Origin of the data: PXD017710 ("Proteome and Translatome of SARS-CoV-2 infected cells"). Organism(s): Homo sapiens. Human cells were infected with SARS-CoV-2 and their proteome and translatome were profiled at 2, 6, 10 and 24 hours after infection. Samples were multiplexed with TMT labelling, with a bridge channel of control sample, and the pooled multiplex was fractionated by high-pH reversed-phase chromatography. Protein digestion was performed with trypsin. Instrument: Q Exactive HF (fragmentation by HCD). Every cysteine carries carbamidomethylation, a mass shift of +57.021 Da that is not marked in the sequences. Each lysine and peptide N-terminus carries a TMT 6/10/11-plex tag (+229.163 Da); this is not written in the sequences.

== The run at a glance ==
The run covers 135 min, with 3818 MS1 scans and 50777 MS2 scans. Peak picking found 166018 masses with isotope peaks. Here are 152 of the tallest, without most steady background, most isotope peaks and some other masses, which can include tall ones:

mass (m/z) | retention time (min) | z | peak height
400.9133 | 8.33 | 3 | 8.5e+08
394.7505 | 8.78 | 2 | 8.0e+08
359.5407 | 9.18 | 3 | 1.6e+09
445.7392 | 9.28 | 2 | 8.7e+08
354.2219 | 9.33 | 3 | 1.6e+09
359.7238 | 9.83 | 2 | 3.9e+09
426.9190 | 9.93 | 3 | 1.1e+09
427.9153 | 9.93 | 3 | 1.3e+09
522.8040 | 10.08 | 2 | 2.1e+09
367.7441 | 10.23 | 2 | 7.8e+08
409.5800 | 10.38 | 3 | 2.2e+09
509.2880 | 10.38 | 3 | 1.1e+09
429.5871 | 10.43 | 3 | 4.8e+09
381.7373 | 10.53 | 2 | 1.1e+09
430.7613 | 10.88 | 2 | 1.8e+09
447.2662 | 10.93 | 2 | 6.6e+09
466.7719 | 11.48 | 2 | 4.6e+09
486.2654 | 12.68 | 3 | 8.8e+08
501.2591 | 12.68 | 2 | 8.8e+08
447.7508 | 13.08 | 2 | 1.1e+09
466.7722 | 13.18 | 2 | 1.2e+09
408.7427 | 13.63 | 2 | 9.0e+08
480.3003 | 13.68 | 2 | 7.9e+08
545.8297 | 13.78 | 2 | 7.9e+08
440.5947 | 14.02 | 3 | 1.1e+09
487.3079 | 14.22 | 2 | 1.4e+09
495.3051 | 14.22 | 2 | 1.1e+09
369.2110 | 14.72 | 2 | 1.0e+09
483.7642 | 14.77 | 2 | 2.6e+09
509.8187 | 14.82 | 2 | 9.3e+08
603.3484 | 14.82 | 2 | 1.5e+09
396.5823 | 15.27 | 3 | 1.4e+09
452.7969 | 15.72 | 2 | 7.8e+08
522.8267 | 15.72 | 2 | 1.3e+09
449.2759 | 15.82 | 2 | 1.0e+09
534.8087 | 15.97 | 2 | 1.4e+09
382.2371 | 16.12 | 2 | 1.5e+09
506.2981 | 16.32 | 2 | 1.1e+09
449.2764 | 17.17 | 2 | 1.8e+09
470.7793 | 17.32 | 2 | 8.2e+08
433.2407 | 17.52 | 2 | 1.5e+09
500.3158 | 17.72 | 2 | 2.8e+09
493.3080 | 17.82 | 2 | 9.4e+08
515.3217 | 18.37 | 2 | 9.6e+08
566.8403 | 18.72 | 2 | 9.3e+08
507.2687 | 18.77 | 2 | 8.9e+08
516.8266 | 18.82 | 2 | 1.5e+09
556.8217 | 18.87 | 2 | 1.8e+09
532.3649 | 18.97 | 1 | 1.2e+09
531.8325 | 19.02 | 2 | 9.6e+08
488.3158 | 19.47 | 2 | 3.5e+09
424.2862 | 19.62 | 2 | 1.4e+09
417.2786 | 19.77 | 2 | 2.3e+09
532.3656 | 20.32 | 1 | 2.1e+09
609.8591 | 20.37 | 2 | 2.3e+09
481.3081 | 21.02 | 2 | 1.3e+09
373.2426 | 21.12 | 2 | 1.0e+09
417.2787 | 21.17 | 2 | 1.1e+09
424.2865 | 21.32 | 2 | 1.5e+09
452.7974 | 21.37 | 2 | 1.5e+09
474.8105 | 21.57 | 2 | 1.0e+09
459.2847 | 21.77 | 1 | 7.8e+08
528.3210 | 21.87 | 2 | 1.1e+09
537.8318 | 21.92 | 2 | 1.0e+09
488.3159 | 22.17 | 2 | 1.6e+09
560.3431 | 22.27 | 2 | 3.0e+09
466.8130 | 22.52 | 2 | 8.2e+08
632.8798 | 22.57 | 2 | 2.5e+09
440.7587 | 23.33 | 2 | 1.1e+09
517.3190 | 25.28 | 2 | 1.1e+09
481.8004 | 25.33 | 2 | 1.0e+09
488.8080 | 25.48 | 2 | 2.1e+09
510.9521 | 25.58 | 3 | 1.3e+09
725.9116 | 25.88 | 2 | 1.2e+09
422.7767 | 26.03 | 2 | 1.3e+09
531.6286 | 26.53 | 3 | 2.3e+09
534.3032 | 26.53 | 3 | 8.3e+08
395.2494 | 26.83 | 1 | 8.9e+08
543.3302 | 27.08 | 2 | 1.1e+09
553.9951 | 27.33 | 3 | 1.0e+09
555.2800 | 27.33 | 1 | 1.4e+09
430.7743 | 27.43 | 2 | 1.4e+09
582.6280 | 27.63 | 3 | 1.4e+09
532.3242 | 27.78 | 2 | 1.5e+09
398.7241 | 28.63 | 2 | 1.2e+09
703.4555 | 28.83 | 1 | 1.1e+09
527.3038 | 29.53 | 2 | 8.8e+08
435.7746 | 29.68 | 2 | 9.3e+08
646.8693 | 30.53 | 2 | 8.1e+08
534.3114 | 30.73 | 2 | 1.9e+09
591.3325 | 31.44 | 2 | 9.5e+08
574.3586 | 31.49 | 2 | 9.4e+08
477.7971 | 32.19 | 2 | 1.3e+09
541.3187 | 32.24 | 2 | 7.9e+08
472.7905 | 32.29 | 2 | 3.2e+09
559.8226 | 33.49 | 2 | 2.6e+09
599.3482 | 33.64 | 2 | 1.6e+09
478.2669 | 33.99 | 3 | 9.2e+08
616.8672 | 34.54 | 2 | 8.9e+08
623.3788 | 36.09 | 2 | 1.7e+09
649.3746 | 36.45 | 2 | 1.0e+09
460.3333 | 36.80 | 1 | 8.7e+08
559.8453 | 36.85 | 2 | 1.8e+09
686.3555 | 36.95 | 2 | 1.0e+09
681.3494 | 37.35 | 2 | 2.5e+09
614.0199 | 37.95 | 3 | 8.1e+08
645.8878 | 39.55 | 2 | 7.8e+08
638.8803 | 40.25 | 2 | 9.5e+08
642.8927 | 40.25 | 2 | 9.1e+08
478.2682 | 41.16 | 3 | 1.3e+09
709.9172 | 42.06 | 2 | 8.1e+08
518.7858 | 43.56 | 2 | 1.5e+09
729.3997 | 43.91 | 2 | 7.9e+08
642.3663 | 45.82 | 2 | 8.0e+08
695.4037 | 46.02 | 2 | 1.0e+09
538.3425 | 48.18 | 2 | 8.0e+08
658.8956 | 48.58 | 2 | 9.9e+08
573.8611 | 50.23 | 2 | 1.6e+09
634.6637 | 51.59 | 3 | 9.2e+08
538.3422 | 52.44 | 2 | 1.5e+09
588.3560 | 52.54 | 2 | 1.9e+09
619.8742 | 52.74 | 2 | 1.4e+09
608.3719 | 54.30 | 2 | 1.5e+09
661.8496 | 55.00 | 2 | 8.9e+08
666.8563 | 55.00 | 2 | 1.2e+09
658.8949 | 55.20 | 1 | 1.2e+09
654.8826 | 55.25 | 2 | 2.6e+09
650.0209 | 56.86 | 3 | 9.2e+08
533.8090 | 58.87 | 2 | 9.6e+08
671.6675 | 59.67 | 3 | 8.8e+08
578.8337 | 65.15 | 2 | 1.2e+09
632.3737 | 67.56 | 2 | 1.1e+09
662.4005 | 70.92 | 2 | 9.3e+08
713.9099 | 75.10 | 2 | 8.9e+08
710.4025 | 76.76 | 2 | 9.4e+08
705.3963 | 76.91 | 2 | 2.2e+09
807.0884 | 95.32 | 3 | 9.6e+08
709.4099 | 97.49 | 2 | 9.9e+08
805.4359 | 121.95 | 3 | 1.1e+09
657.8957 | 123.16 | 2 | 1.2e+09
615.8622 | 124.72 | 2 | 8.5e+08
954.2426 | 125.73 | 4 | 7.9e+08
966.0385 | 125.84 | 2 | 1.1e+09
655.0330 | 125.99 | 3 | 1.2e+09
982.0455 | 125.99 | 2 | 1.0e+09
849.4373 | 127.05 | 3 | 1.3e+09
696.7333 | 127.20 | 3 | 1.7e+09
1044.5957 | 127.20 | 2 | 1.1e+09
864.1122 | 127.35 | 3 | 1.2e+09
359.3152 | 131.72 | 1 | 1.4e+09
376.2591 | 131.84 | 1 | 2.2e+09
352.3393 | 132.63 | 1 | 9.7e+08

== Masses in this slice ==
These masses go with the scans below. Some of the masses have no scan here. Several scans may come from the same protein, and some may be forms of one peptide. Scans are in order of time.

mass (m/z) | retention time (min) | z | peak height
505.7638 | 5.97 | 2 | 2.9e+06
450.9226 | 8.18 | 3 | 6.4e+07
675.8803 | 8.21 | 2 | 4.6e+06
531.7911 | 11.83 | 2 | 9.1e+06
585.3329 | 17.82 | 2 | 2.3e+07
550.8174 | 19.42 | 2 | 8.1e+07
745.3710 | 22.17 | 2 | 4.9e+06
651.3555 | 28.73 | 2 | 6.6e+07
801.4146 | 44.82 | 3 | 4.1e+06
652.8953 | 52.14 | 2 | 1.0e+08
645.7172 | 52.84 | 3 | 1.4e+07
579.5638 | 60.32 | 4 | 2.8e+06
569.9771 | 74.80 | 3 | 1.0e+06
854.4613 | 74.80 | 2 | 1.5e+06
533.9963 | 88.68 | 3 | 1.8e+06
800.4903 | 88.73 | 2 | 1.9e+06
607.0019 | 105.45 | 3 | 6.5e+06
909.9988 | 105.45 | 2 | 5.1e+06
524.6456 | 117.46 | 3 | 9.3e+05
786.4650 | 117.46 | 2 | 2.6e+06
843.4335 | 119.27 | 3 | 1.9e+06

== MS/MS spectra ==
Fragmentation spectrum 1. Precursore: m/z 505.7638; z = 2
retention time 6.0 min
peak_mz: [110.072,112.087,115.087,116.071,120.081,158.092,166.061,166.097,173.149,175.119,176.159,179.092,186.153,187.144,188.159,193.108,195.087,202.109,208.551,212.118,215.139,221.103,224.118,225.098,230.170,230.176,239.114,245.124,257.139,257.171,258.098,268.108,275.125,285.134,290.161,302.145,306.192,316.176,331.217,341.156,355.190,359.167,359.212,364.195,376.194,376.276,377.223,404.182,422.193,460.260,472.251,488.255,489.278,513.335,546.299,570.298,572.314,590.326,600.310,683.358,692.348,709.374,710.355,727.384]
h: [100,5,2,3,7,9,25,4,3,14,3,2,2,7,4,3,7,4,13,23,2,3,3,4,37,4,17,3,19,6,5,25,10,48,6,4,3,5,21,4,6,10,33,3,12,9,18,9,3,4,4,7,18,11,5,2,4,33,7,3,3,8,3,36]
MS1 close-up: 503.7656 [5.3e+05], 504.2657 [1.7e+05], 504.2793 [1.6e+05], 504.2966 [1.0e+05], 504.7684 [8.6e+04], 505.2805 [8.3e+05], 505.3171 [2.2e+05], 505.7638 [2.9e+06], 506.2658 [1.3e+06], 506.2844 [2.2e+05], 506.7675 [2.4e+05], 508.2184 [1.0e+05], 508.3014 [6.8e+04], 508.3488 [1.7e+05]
Leading candidate: unassigned

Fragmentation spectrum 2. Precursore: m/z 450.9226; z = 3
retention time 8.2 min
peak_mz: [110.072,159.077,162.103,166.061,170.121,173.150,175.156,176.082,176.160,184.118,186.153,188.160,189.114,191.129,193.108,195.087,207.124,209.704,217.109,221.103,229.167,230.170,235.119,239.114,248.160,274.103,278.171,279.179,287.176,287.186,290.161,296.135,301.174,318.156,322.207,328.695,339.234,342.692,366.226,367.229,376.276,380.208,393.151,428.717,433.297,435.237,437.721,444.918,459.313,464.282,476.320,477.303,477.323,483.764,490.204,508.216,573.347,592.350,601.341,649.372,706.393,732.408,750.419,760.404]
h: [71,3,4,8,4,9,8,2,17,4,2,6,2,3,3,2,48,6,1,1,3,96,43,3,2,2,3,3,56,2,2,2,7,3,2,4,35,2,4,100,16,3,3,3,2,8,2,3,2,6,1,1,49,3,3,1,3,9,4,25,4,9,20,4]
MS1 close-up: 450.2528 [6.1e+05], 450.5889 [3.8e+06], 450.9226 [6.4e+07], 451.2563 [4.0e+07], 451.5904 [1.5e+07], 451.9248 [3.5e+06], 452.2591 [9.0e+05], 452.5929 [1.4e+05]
Leading candidate: HPHTGDTK
Probability correct: 99%
Protein: Death-associated protein 1 (DAP, P51397)
Explained peaks:
H immonium: 110.07
TG internal: 159.08
b1 2+: 184.12
PH-CO internal: 207.12
HT-H2O internal: 221.10
whole tag: 230.17
PH internal: 235.12
HT internal: 239.11
TGD internal: 274.10
HTG internal: 296.14
b3 2+: 301.17
a1: 339.23
b4-H2O 2+: 342.69
b1: 367.23
y1: 376.28
b5 2+: 380.21
b6-H2O 2+: 428.72
y6-H2O 2+: 435.24
b6 2+: 437.72
precursor-H2O 3+: 444.92
y2-H2O: 459.31
b2: 464.28
y2: 477.32
y7-H2O 2+: 483.76
PHTGD internal: 508.22
a3: 573.35
y3: 592.35
b3: 601.34
y4: 649.37
y5-H2O: 732.41
y5: 750.42

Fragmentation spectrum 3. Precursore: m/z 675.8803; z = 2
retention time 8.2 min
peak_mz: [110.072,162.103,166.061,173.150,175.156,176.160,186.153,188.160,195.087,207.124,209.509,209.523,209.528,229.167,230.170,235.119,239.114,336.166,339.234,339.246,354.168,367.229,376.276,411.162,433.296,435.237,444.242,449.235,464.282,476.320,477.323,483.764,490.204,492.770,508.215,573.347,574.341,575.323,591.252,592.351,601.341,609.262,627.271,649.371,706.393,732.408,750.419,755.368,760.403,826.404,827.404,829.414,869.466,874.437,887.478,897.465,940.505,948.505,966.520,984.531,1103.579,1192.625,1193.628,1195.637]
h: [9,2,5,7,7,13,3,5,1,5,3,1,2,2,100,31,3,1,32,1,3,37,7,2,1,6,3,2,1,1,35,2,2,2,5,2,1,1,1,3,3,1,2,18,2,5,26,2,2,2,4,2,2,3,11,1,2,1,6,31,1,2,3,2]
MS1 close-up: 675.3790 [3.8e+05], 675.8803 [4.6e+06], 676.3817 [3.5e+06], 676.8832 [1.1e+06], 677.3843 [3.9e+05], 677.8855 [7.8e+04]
Same neutral mass as scan 2, at another charge and at about the same time. Recurring here: scan 2's b1, b2, b3, y1, y2, y3, y4 and y5.
Leading candidate: HPHTGDTK
Probability correct: 99%
Protein: Death-associated protein 1 (DAP, P51397)
Explained peaks:
H immonium: 110.07
PH-CO internal: 207.12
whole tag: 230.17
PH internal: 235.12
HT internal: 239.11
PHT internal: 336.17
a1: 339.23
b1: 367.23
y1: 376.28
HTGD internal: 411.16
y6-H2O 2+: 435.24
y6 2+: 444.24
b2: 464.28
y2: 477.32
y7-H2O 2+: 483.76
y7 2+: 492.77
PHTGD internal: 508.22
a3: 573.35
y3-H2O: 574.34
y3-NH3: 575.32
y3: 592.35
b3: 601.34
PHTGDT internal: 609.26
y4: 649.37
y5-H2O: 732.41
y5: 750.42
y6-H2O: 869.47
b6: 874.44
y6: 887.48
y7-H2O: 966.52
y7: 984.53

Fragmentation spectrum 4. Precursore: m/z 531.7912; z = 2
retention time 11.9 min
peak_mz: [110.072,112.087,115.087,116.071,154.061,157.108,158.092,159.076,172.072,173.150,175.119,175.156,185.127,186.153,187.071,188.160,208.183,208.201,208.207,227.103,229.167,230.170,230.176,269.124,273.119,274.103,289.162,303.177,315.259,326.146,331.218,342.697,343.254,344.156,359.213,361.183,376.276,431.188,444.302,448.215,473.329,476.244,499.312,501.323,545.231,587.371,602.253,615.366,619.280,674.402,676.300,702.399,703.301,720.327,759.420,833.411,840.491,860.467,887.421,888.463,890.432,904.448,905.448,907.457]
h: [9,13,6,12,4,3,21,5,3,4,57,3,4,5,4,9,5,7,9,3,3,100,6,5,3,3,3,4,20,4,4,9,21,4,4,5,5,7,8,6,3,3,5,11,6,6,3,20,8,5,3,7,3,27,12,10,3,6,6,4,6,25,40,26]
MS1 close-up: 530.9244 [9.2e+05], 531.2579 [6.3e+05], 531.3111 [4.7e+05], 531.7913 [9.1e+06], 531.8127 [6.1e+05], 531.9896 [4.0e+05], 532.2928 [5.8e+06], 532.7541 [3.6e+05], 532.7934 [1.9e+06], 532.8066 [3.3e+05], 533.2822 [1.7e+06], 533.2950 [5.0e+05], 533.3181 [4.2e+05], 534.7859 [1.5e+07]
Leading candidate: ITGNSGER
Probability correct: 99%
Protein: Copper chaperone for superoxide dismutase (CCS, O14618)
Explained peaks:
R-NH3 immonium: 112.09
y1-H2O: 157.11
y1-NH3: 158.09
y1: 175.12
whole tag: 230.17
y5-NH3 2+: 273.12
SGE internal: 274.10
a1: 315.26
b1: 343.25
y3-NH3: 344.16
y3: 361.18
y4-NH3: 431.19
b2: 444.30
y4: 448.22
a3: 473.33
b3: 501.32
y5-NH3: 545.23
a4: 587.37
y6-NH3: 602.25
b4: 615.37
y6: 619.28
a5: 674.40
b5: 702.40
y7-NH3: 703.30
y7: 720.33
b6: 759.42
a7: 860.47
b7: 888.46

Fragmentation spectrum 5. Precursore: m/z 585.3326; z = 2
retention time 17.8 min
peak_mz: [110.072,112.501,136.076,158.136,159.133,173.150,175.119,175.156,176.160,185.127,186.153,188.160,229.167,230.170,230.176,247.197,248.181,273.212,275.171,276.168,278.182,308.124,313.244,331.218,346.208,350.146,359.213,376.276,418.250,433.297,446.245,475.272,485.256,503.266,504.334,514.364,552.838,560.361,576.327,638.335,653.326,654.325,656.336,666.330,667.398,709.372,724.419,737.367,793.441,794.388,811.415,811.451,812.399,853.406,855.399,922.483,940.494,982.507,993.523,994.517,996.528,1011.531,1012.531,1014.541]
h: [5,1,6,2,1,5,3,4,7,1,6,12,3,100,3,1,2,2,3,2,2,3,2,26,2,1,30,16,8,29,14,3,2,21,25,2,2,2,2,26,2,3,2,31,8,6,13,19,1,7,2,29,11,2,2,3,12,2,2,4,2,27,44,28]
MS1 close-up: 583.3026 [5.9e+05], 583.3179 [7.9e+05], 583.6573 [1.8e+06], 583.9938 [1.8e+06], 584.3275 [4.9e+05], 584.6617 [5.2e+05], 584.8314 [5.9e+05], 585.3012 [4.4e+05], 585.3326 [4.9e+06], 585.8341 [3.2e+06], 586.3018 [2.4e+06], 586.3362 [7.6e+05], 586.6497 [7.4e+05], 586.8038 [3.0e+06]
Leading candidate: ESGYAGK
Probability correct: 99%
Protein: GMP synthase [glutamine-hydrolyzing] (GMPS, P49915)
Explained peaks:
Y immonium: 136.08
whole tag: 230.17
SGY internal: 308.12
a1: 331.22
b1: 359.21
y1: 376.28
a2: 418.25
y2: 433.30
b2: 446.25
a3: 475.27
b3-H2O: 485.26
b3: 503.27
y3: 504.33
precursor-H2O 2+: 576.33
a4: 638.34
b4: 666.33
y4: 667.40
a5: 709.37
y5: 724.42
b5: 737.37
y6-H2O: 793.44
b6: 794.39
y6: 811.45

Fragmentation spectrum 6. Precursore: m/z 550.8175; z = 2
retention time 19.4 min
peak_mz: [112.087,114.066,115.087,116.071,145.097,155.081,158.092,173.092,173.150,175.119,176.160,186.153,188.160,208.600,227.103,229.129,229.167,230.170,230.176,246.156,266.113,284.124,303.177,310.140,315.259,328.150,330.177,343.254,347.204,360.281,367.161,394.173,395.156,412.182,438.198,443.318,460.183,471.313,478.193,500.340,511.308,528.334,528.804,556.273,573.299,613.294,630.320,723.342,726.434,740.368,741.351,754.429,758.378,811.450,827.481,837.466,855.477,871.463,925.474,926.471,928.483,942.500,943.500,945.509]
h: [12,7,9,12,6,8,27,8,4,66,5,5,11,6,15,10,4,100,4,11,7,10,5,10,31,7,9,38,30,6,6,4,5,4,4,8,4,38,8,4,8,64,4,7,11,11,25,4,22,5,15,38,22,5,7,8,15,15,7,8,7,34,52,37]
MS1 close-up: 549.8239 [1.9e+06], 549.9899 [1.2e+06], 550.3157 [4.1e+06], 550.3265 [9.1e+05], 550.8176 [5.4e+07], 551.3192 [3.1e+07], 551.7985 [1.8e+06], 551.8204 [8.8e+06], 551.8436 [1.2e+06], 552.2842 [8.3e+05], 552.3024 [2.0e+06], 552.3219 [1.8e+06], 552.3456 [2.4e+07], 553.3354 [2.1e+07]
Leading candidate: LQGPETAR
Probability correct: 99%
Protein: Glycerol-3-phosphate dehydrogenase [NAD(+)], cytoplasmic (GPD1, P21695)
Explained peaks:
R-NH3 immonium: 112.09
TA-CO internal: 145.10
GP internal: 155.08
y1-NH3: 158.09
TA internal: 173.09
y1: 175.12
PE internal: 227.10
y2-NH3: 229.13
whole tag: 230.17
y2: 246.16
GPE-H2O internal: 266.11
GPE internal: 284.12
PET-H2O internal: 310.14
a1: 315.26
PET internal: 328.15
y3-NH3: 330.18
b1: 343.25
y3: 347.20
QGPE internal: 412.18
a2: 443.32
b2: 471.31
a3: 500.34
b3-NH3: 511.31
b3: 528.33
y5-NH3: 556.27
y5: 573.30
y6-NH3: 613.29
y6: 630.32
a5: 726.43
y7-H2O: 740.37
y7-NH3: 741.35
b5: 754.43
y7: 758.38
a6: 827.48
b6-H2O: 837.47
b6: 855.48

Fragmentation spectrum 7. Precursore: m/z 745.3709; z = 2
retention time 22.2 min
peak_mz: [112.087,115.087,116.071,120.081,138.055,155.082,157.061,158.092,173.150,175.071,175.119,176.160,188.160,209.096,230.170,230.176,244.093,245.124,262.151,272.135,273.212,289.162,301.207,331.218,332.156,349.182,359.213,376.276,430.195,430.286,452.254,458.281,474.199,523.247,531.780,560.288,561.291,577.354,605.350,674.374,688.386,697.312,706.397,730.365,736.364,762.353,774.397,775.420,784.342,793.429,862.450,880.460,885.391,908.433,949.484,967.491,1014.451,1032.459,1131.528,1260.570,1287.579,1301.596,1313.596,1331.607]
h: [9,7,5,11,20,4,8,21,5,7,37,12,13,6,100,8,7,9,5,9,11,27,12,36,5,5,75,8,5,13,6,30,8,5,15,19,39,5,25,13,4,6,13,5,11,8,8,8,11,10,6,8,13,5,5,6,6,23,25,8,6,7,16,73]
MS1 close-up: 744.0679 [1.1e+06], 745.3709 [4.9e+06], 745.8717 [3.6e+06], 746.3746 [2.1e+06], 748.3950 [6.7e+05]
Leading candidate: EVFTSSSSSSSR
Probability correct: 99%
Protein: Keratin, type I cytoskeletal 16 (KRT16, P08779) (or a close relative), a common contaminant
Explained peaks:
R-NH3 immonium: 112.09
F immonium: 120.08
SS-H2O internal: 157.06
y1-NH3: 158.09
SS internal: 175.07
y1: 175.12
whole tag: 230.17
y2-NH3: 245.12
y2: 262.15
a1: 331.22
y3-NH3: 332.16
y3: 349.18
b1: 359.21
a2: 430.29
b2: 458.28
y5: 523.25
a3: 577.35
b3: 605.35
b4-H2O: 688.39
y7: 697.31
b4: 706.40
precursor-H2O 2+: 736.36
b5-H2O: 775.42
y8: 784.34
b5: 793.43
b6-H2O: 862.45
b6: 880.46
y9: 885.39
b7-H2O: 949.48
b7: 967.49
y10-H2O: 1014.45
y10: 1032.46
y11: 1131.53

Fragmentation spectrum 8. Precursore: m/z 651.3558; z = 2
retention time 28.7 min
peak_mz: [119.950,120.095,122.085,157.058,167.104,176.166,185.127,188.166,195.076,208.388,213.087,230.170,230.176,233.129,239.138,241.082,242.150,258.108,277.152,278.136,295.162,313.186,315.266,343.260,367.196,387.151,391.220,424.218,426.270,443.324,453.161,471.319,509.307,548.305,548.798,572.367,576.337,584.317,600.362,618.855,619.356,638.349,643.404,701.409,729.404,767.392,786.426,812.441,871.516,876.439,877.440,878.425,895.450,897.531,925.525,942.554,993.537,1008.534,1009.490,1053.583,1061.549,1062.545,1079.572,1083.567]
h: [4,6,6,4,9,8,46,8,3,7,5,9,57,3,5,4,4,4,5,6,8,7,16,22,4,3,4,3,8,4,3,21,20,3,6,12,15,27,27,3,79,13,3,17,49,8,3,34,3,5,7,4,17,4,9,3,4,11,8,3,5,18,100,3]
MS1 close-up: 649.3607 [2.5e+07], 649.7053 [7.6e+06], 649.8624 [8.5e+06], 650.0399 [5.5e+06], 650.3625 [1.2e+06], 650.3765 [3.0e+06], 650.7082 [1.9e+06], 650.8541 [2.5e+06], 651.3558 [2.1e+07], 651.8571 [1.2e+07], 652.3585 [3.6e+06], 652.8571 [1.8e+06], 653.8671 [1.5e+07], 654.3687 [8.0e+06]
Leading candidate: unidentified

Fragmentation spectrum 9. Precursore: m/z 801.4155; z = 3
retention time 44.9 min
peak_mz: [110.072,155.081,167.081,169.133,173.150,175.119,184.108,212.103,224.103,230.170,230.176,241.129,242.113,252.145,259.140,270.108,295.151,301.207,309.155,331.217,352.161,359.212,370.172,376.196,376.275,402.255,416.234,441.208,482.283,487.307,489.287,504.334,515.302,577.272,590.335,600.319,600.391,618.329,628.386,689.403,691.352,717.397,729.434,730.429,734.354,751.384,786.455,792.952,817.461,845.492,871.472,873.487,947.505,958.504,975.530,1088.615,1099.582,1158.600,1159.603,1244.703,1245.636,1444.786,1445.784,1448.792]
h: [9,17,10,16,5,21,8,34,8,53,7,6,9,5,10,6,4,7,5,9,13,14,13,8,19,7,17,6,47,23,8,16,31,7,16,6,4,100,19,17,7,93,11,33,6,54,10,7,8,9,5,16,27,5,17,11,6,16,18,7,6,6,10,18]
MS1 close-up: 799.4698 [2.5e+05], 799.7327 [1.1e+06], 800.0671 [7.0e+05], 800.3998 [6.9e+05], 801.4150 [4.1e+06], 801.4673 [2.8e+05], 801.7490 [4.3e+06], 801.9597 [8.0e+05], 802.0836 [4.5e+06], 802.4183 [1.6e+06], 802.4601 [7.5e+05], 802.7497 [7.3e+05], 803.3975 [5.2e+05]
Leading candidate: ATSEVPGSQASPNPVPGDGLHR
Probability correct: 99%
Protein: Target of EGR1 protein 1 (TOE1, Q96GM8)
Explained peaks:
H immonium: 110.07
PG internal: 155.08
y1: 175.12
PN-CO internal: 184.11
PN internal: 212.10
PGS-H2O internal: 224.10
whole tag: 230.17
PGS internal: 242.11
PGD internal: 270.11
y2-NH3: 295.15
b1: 301.21
PNP internal: 309.16
PGSQ internal: 370.17
y7 2+: 376.20
b2: 402.26
PGSQA internal: 441.21
y4: 482.28
b3: 489.29
PGDGLH internal: 577.27
a4: 590.34
b4-H2O: 600.32
b4: 618.33
a5: 689.40
b5: 717.40
y7-NH3: 734.35
y7: 751.38
b7: 871.47
y9: 947.51
b8: 958.50
y11: 1158.60
y11 isotope: 1159.60
y12: 1245.64
Further peaks fit a co-eluting peptide: EGVLTGSPEQK/2 at m/z 801.96, with y1 376.28, b2 416.23, y2 504.33, b3 515.30, b4 628.39, b5 729.43, y4 730.43, b6 786.46, y5 817.46, b7 873.49, y7 975.53, y8 1088.62, b9 1099.58, y10 1244.70

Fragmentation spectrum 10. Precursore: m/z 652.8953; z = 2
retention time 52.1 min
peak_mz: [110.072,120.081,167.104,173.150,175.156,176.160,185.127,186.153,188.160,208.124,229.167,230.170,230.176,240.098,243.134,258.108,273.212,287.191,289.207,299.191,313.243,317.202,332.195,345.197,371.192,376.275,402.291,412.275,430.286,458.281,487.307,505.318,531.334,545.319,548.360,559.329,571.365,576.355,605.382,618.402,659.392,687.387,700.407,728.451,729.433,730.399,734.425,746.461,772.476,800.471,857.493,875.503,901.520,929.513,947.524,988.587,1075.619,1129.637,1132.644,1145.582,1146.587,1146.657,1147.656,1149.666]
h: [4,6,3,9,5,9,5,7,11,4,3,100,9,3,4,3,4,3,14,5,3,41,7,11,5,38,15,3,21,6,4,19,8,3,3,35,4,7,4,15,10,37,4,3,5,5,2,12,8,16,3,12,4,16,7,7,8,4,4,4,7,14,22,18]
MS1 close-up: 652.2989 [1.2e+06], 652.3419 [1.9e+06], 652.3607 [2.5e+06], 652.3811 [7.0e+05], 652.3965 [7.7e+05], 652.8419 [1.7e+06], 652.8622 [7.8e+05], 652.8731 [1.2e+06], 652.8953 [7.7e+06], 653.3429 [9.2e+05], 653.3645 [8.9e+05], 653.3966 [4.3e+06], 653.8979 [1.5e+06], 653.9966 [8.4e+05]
Leading candidate: SIEQLEK
Probability correct: 99%
Protein: Glycerol-3-phosphate dehydrogenase [NAD(+)], cytoplasmic (GPD1, P21695)
Explained peaks:
whole tag: 230.17
EQ-H2O internal: 240.10
IE internal: 243.13
EQ internal: 258.11
a1: 289.21
b1: 317.20
IEQ internal: 371.19
y1: 376.28
a2: 402.29
b2-H2O: 412.28
b2: 430.29
y2-H2O: 487.31
y2: 505.32
a3: 531.33
b3: 559.33
y3: 618.40
a4: 659.39
b4: 687.39
y4-H2O: 728.45
y4-NH3: 729.43
y4: 746.46
a5: 772.48
b5: 800.47
y5-H2O: 857.49
y5: 875.50
a6: 901.52
b6: 929.51
y6: 988.59

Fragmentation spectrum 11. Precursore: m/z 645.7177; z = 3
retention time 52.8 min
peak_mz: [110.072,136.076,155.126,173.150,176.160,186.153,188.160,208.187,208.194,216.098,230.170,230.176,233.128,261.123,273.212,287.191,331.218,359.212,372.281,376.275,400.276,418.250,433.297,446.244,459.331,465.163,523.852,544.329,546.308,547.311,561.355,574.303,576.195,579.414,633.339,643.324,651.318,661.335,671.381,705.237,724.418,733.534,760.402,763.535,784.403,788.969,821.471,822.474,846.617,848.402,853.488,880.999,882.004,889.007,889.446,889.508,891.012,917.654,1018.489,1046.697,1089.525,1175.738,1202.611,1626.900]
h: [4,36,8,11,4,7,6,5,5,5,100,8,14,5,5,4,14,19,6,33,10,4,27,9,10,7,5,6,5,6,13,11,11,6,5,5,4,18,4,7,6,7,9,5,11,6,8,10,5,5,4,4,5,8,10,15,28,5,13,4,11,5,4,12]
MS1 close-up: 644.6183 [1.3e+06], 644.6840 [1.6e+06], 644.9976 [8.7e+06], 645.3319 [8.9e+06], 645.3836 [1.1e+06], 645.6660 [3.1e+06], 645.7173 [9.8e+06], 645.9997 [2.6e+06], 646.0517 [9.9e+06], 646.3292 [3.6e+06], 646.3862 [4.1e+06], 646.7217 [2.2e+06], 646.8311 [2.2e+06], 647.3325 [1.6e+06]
Leading candidate: ESQSVEEALKK
Probability correct: 99%
Protein: GMP synthase [glutamine-hydrolyzing] (GMPS, P49915)
Explained peaks:
whole tag: 230.17
a1: 331.22
b1: 359.21
y1: 376.28
a2: 418.25
b2: 446.24
y4 2+: 459.33
y5 2+: 523.85
a3: 546.31
b3: 574.30
a4: 633.34
b4-H2O: 643.32
b4: 661.34
y2: 733.53
b5: 760.40
y10 2+: 788.97
y3: 846.62
b6: 889.45
y4: 917.65
b7: 1018.49
y5: 1046.70
b8: 1089.53
y6: 1175.74
b9: 1202.61

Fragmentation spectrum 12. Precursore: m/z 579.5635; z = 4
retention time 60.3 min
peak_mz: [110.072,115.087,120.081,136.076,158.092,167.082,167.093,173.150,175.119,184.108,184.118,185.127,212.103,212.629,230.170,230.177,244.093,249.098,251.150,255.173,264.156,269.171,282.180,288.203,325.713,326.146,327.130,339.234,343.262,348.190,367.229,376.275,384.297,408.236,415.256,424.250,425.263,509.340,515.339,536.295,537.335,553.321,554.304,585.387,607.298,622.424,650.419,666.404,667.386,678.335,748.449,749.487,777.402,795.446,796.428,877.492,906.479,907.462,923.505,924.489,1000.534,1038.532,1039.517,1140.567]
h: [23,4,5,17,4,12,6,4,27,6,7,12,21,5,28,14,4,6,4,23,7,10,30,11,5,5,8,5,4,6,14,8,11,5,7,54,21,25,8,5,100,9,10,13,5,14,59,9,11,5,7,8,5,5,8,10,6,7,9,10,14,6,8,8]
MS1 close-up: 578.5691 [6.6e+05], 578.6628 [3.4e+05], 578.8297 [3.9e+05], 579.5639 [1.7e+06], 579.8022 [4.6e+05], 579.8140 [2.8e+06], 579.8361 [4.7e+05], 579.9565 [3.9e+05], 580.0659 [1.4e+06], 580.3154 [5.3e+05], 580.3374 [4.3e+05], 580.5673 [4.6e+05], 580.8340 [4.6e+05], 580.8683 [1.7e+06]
Leading candidate: HGLLVPNNTTDQ(+0.98)ELQHIR
Probability correct: 55%
Runners-up: HGLLVPNNTTDQELQ(+0.98)HIR, 30%; HGLLVPNN(+0.98)TTDQELQHIR, 5%
Too few site-determining ions to place the modification firmly.
Protein: Eukaryotic translation initiation factor 6 (EIF6, P56537)
Explained peaks under the best match:
H immonium: 110.07
y1-NH3: 158.09
y1: 175.12
PN-CO internal: 184.11
b1 2+: 184.12
PN internal: 212.10
b2 2+: 212.63
whole tag: 230.17
HI internal: 251.15
b3 2+: 269.17
y2: 288.20
b4 2+: 325.71
PNN internal: 326.15
a1: 339.23
b1: 367.23
y3-NH3: 408.24
b2: 424.25
y3: 425.26
a3: 509.34
y4-NH3: 536.30
b3: 537.34
y4: 553.32
a4: 622.42
b4: 650.42
y5: 666.40
y11 2+: 678.34
b5: 749.49
y6: 795.45
y7-H2O: 906.48
y7-NH3: 907.46
y7: 924.49
y8: 1039.52
y9: 1140.57

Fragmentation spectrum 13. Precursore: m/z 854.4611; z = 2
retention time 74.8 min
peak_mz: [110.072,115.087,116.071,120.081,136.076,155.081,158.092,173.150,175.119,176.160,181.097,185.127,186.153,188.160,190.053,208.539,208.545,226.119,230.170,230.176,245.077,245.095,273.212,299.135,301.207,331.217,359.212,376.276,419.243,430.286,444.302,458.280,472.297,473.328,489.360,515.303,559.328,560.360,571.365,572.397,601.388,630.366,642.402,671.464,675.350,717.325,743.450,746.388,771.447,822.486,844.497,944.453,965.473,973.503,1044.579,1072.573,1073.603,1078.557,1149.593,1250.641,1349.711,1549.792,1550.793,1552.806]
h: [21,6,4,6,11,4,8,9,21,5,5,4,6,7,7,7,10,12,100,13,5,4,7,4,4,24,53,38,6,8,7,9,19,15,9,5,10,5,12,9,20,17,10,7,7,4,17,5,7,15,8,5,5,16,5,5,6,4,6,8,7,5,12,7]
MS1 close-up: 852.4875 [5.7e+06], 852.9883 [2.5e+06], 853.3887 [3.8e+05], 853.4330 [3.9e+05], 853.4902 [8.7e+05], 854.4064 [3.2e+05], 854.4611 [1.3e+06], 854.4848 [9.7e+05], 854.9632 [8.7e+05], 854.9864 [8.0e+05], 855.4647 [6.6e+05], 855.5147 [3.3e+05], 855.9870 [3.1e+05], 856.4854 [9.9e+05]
Leading candidate: EVTALTSQTEMLR
Probability correct: 99%
Protein: CAP-Gly domain-containing linker protein 2 (CLIP2, Q9UDT6)
Explained peaks:
y1-NH3: 158.09
y1: 175.12
whole tag: 230.17
a1: 331.22
b1: 359.21
y3: 419.24
a2: 430.29
b2: 458.28
b3: 559.33
b4: 630.37
b5: 743.45
b6: 844.50
y8: 965.47
y9: 1078.56
y10: 1149.59
y11: 1250.64
y12: 1349.71

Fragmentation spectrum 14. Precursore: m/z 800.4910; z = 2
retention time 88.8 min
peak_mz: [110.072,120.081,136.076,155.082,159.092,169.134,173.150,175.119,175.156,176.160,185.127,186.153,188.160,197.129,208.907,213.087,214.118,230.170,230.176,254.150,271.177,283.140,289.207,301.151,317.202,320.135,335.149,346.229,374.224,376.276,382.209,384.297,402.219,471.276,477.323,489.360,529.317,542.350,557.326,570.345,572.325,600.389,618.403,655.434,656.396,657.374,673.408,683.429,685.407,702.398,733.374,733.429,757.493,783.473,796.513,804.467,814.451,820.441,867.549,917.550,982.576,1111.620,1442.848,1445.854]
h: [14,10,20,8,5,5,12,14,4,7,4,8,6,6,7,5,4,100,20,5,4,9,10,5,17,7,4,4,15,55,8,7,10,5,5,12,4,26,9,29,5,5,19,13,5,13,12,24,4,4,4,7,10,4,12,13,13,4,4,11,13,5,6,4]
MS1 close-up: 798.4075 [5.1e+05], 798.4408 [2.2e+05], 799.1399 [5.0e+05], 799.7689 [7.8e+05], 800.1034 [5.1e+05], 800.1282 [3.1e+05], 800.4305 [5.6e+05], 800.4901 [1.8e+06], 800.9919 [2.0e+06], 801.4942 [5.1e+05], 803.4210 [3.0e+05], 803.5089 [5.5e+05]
Leading candidate: SGPVILADEIK
Probability correct: 99%
Protein: Arfaptin-1 (ARFIP1, P53367)
Explained peaks:
whole tag: 230.17
GPV internal: 254.15
a1: 289.21
b1: 317.20
a2: 346.23
b2: 374.22
y1: 376.28
b3: 471.28
y2: 489.36
a4: 542.35
b4: 570.35
y3-H2O: 600.39
y3: 618.40
a5: 655.43
b5: 683.43
y4: 733.43
b6: 796.51
y5: 804.47
b7: 867.55
y6: 917.55
b8: 982.58
b9: 1111.62

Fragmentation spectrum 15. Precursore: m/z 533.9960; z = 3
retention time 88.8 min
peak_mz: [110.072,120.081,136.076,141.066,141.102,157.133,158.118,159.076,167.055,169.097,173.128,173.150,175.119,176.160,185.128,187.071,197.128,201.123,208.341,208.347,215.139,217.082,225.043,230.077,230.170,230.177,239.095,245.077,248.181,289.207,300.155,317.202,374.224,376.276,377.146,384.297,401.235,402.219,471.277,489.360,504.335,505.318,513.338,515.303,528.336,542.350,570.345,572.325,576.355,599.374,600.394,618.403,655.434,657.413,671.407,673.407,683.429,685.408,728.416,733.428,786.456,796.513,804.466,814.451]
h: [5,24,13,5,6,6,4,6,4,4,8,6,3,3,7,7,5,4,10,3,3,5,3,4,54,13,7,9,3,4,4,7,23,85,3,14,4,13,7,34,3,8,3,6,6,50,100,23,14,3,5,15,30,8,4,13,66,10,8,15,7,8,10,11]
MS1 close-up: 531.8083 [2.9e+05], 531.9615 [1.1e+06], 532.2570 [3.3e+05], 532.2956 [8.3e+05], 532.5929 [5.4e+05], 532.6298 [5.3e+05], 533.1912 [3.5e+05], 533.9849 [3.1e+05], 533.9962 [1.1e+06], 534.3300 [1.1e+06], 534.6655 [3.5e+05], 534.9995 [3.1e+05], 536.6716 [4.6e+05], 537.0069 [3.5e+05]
Same neutral mass as scan 14, in a different charge state and at about the same time. The peaks in common include scan 14's b4, b5, b6, y1, y2, y3, y4 and y5.
Leading candidate: SGPVILADEIK
Probability correct: 99%
Protein: Arfaptin-1 (ARFIP1, P53367)
Explained peaks:
LA-CO internal: 157.13
AD-CO internal: 159.08
LA internal: 185.13
AD internal: 187.07
PV internal: 197.13
DE-CO internal: 217.08
whole tag: 230.17
DE internal: 245.08
a1: 289.21
LAD internal: 300.16
b1: 317.20
b2: 374.22
y1: 376.28
b3: 471.28
y2: 489.36
a4: 542.35
b4: 570.35
y3-H2O: 600.39
y3: 618.40
a5: 655.43
b5: 683.43
y4: 733.43
y5-H2O: 786.46
b6: 796.51
y5: 804.47

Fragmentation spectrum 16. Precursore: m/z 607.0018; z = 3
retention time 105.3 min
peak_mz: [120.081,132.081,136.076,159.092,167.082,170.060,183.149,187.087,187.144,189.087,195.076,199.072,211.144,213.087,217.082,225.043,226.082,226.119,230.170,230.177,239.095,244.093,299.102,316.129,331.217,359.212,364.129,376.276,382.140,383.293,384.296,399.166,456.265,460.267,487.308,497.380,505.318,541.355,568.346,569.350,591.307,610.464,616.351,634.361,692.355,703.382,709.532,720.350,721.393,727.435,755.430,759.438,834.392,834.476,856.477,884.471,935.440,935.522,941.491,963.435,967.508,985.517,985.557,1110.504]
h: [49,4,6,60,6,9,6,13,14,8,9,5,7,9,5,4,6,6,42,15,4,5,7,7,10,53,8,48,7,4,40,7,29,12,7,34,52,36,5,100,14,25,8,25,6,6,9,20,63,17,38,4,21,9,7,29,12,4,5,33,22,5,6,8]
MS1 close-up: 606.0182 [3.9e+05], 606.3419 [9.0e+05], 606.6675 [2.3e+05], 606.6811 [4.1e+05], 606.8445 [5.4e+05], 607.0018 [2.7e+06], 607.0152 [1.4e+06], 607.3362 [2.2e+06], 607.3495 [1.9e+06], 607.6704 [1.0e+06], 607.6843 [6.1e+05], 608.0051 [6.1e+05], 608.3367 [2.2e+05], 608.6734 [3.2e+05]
Leading candidate: EPIWETLSEEK
Probability correct: 99%
Protein: Small ribosomal subunit protein uS10m (MRPS10, P82664)
Explained peaks:
W immonium: 159.09
PI-CO internal: 183.15
SE-CO internal: 189.09
SE-H2O internal: 199.07
PI internal: 211.14
SE internal: 217.08
whole tag: 230.17
WE internal: 316.13
a1: 331.22
b1: 359.21
y1: 376.28
b2: 456.27
y2-H2O: 487.31
y2: 505.32
a3: 541.36
b3: 569.35
y3-H2O: 616.35
y3: 634.36
y4-H2O: 703.38
y4: 721.39
a4: 727.44
b4: 755.43
y5: 834.48
a5: 856.48
b5: 884.47
y6: 935.52
b6-H2O: 967.51
b6: 985.52

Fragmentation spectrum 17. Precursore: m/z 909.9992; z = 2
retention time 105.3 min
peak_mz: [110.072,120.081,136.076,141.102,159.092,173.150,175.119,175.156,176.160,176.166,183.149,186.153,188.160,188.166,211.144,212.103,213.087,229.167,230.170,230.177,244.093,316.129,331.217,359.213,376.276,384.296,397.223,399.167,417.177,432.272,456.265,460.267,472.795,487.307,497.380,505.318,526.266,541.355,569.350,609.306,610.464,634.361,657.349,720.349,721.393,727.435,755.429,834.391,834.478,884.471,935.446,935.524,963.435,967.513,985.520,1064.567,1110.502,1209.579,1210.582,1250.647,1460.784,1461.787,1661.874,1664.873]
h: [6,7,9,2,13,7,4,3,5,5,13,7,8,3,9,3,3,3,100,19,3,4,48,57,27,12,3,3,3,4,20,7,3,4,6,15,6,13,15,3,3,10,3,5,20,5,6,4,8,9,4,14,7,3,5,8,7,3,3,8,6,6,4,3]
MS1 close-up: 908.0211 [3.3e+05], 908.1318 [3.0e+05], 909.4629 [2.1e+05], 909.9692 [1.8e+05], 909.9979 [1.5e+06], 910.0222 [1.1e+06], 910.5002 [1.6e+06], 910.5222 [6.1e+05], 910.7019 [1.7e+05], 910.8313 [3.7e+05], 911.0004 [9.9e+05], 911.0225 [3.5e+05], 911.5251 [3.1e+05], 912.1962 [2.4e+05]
Same neutral mass as scan 16, at another charge and at about the same time. Shared peaks include scan 16's b5, b6, y1, y2, y3, y4, y5 and y6.
Leading candidate: EPIWETLSEEK
Probability correct: 99%
Protein: Small ribosomal subunit protein uS10m (MRPS10, P82664)
Explained peaks:
W immonium: 159.09
PI-CO internal: 183.15
PI internal: 211.14
whole tag: 230.17
WE internal: 316.13
a1: 331.22
b1: 359.21
y1: 376.28
PIW internal: 397.22
WET-H2O internal: 399.17
WET internal: 417.18
b2: 456.27
y2-H2O: 487.31
y2: 505.32
PIWE internal: 526.27
a3: 541.36
b3: 569.35
y3: 634.36
y4: 721.39
a4: 727.44
b4: 755.43
y5: 834.48
b5: 884.47
y6: 935.52
b6-H2O: 967.51
b6: 985.52
y7: 1064.57
y8: 1250.65
y10: 1460.78
y10 isotope: 1461.79

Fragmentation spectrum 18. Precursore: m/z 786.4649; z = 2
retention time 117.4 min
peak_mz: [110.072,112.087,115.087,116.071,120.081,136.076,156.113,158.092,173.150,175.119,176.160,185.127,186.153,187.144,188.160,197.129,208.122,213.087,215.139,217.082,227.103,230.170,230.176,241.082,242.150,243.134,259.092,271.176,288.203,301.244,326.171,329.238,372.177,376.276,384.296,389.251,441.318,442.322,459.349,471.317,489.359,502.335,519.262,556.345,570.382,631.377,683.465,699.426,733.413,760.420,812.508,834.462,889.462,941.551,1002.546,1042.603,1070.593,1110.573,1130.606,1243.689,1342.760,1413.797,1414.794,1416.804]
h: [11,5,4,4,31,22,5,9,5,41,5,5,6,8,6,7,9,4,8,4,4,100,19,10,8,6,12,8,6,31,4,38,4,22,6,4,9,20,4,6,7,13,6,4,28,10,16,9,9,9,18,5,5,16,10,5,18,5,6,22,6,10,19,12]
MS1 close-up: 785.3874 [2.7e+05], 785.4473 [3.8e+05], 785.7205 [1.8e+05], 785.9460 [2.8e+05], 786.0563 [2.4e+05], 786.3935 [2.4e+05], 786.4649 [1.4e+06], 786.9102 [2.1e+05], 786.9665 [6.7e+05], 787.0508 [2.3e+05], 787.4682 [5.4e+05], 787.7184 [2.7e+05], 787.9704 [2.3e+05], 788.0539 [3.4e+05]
Leading candidate: VLQLEEELTLR
Probability correct: 99%
Protein: CAP-Gly domain-containing linker protein 2 (CLIP2, Q9UDT6)
Explained peaks:
R-NH3 immonium: 112.09
y1-NH3: 158.09
y1: 175.12
LT-CO internal: 187.14
LT-H2O internal: 197.13
LT internal: 215.14
whole tag: 230.17
EE-H2O internal: 241.08
LQ internal: 242.15
LE internal: 243.13
EE internal: 259.09
y2-NH3: 271.18
y2: 288.20
a1: 301.24
b1: 329.24
LEE internal: 372.18
y3: 389.25
b2: 442.32
y4: 502.34
b3: 570.38
y5: 631.38
b4: 683.47
y6: 760.42
b5: 812.51
y7: 889.46
b6: 941.55
y8: 1002.55
a7: 1042.60
b7: 1070.59
y9: 1130.61
y10: 1243.69

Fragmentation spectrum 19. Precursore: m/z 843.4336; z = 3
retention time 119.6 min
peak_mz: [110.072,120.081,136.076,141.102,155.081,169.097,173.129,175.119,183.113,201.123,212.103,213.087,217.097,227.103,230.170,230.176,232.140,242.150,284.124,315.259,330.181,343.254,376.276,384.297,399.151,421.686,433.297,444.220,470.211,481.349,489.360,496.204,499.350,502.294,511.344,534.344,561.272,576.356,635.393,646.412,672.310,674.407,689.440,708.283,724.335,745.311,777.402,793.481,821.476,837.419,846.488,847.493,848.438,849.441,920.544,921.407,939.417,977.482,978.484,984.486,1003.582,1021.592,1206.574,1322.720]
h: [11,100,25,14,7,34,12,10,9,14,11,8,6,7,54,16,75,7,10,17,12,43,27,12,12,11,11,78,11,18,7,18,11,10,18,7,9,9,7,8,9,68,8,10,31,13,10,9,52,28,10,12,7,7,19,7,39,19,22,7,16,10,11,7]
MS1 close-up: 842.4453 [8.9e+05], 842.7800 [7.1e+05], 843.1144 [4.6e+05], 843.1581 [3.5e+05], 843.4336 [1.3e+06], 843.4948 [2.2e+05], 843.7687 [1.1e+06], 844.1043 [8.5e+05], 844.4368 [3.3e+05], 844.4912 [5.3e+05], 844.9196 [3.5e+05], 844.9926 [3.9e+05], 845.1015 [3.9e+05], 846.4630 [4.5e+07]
Leading candidate: IPAYFVTVSDPAVPPGEDPDGR
Probability correct: 99%
Protein: Valine--tRNA ligase (VARS1, P26640)
Explained peaks:
F immonium: 120.08
Y immonium: 136.08
PA-CO internal: 141.10
PG internal: 155.08
PA internal: 169.10
VT-CO internal: 173.13
y1: 175.12
VT-H2O internal: 183.11
VT internal: 201.12
DP internal: 213.09
whole tag: 230.17
y2: 232.14
DPA internal: 284.12
a1: 315.26
b1: 343.25
PGED internal: 399.15
y8 2+: 421.69
y4: 444.22
y9 2+: 470.21
PPGED internal: 496.20
b3: 511.34
a4: 646.41
b4: 674.41
y7: 745.31
a5: 793.48
b5: 821.48
b6: 920.54
y9-H2O: 921.41
y9: 939.42
b7-H2O: 1003.58
b7: 1021.59
y12: 1206.57
b10: 1322.72

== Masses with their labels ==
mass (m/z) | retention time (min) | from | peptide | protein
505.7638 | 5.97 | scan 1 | no label | -
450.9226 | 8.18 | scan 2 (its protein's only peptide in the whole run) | HPHTGDTK | DAP (rests on one peptide)
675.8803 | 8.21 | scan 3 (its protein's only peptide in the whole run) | HPHTGDTK | DAP (rests on one peptide)
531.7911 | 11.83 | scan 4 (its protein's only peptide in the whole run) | ITGNSGER | CCS (rests on one peptide)
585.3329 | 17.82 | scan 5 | ESGYAGK | GMPS
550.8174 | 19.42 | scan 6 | LQGPETAR | GPD1
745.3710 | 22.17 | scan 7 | EVFTSSSSSSSR | KRT16 (or a close relative), a contaminant
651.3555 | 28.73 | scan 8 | no label | -
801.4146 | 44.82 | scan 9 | ATSEVPGSQASPNPVPGDGLHR | TOE1
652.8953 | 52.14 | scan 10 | SIEQLEK | GPD1
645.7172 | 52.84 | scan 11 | ESQSVEEALKK | GMPS
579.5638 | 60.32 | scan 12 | HGLLVPNNTTDQ(+0.98)ELQHIR (site uncertain) | EIF6
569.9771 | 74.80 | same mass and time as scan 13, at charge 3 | EVTALTSQTEMLR | CLIP2
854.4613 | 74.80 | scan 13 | EVTALTSQTEMLR | CLIP2
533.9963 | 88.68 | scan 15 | SGPVILADEIK | ARFIP1
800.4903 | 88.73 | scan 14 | SGPVILADEIK | ARFIP1
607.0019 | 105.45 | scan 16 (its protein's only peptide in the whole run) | EPIWETLSEEK | MRPS10 (rests on one peptide)
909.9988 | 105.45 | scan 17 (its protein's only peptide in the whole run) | EPIWETLSEEK | MRPS10 (rests on one peptide)
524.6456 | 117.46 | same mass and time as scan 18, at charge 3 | VLQLEEELTLR | CLIP2
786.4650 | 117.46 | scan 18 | VLQLEEELTLR | CLIP2
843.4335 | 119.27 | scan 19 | IPAYFVTVSDPAVPPGEDPDGR | VARS1

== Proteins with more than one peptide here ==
- Scans 5 and 11: 2 peptides of GMP synthase [glutamine-hydrolyzing] (GMPS, P49915). These scans cover residues 279-289 and 601-607 of its 693 residues.
- Scans 6 and 10: 2 peptides of Glycerol-3-phosphate dehydrogenase [NAD(+)], cytoplasmic (GPD1, P21695). These scans cover residues 283-289 and 297-304 of its 349 residues.
- Scans 13 and 18: 2 peptides of CAP-Gly domain-containing linker protein 2 (CLIP2, Q9UDT6). These scans cover residues 505-515 and 838-850 of its 1046 residues.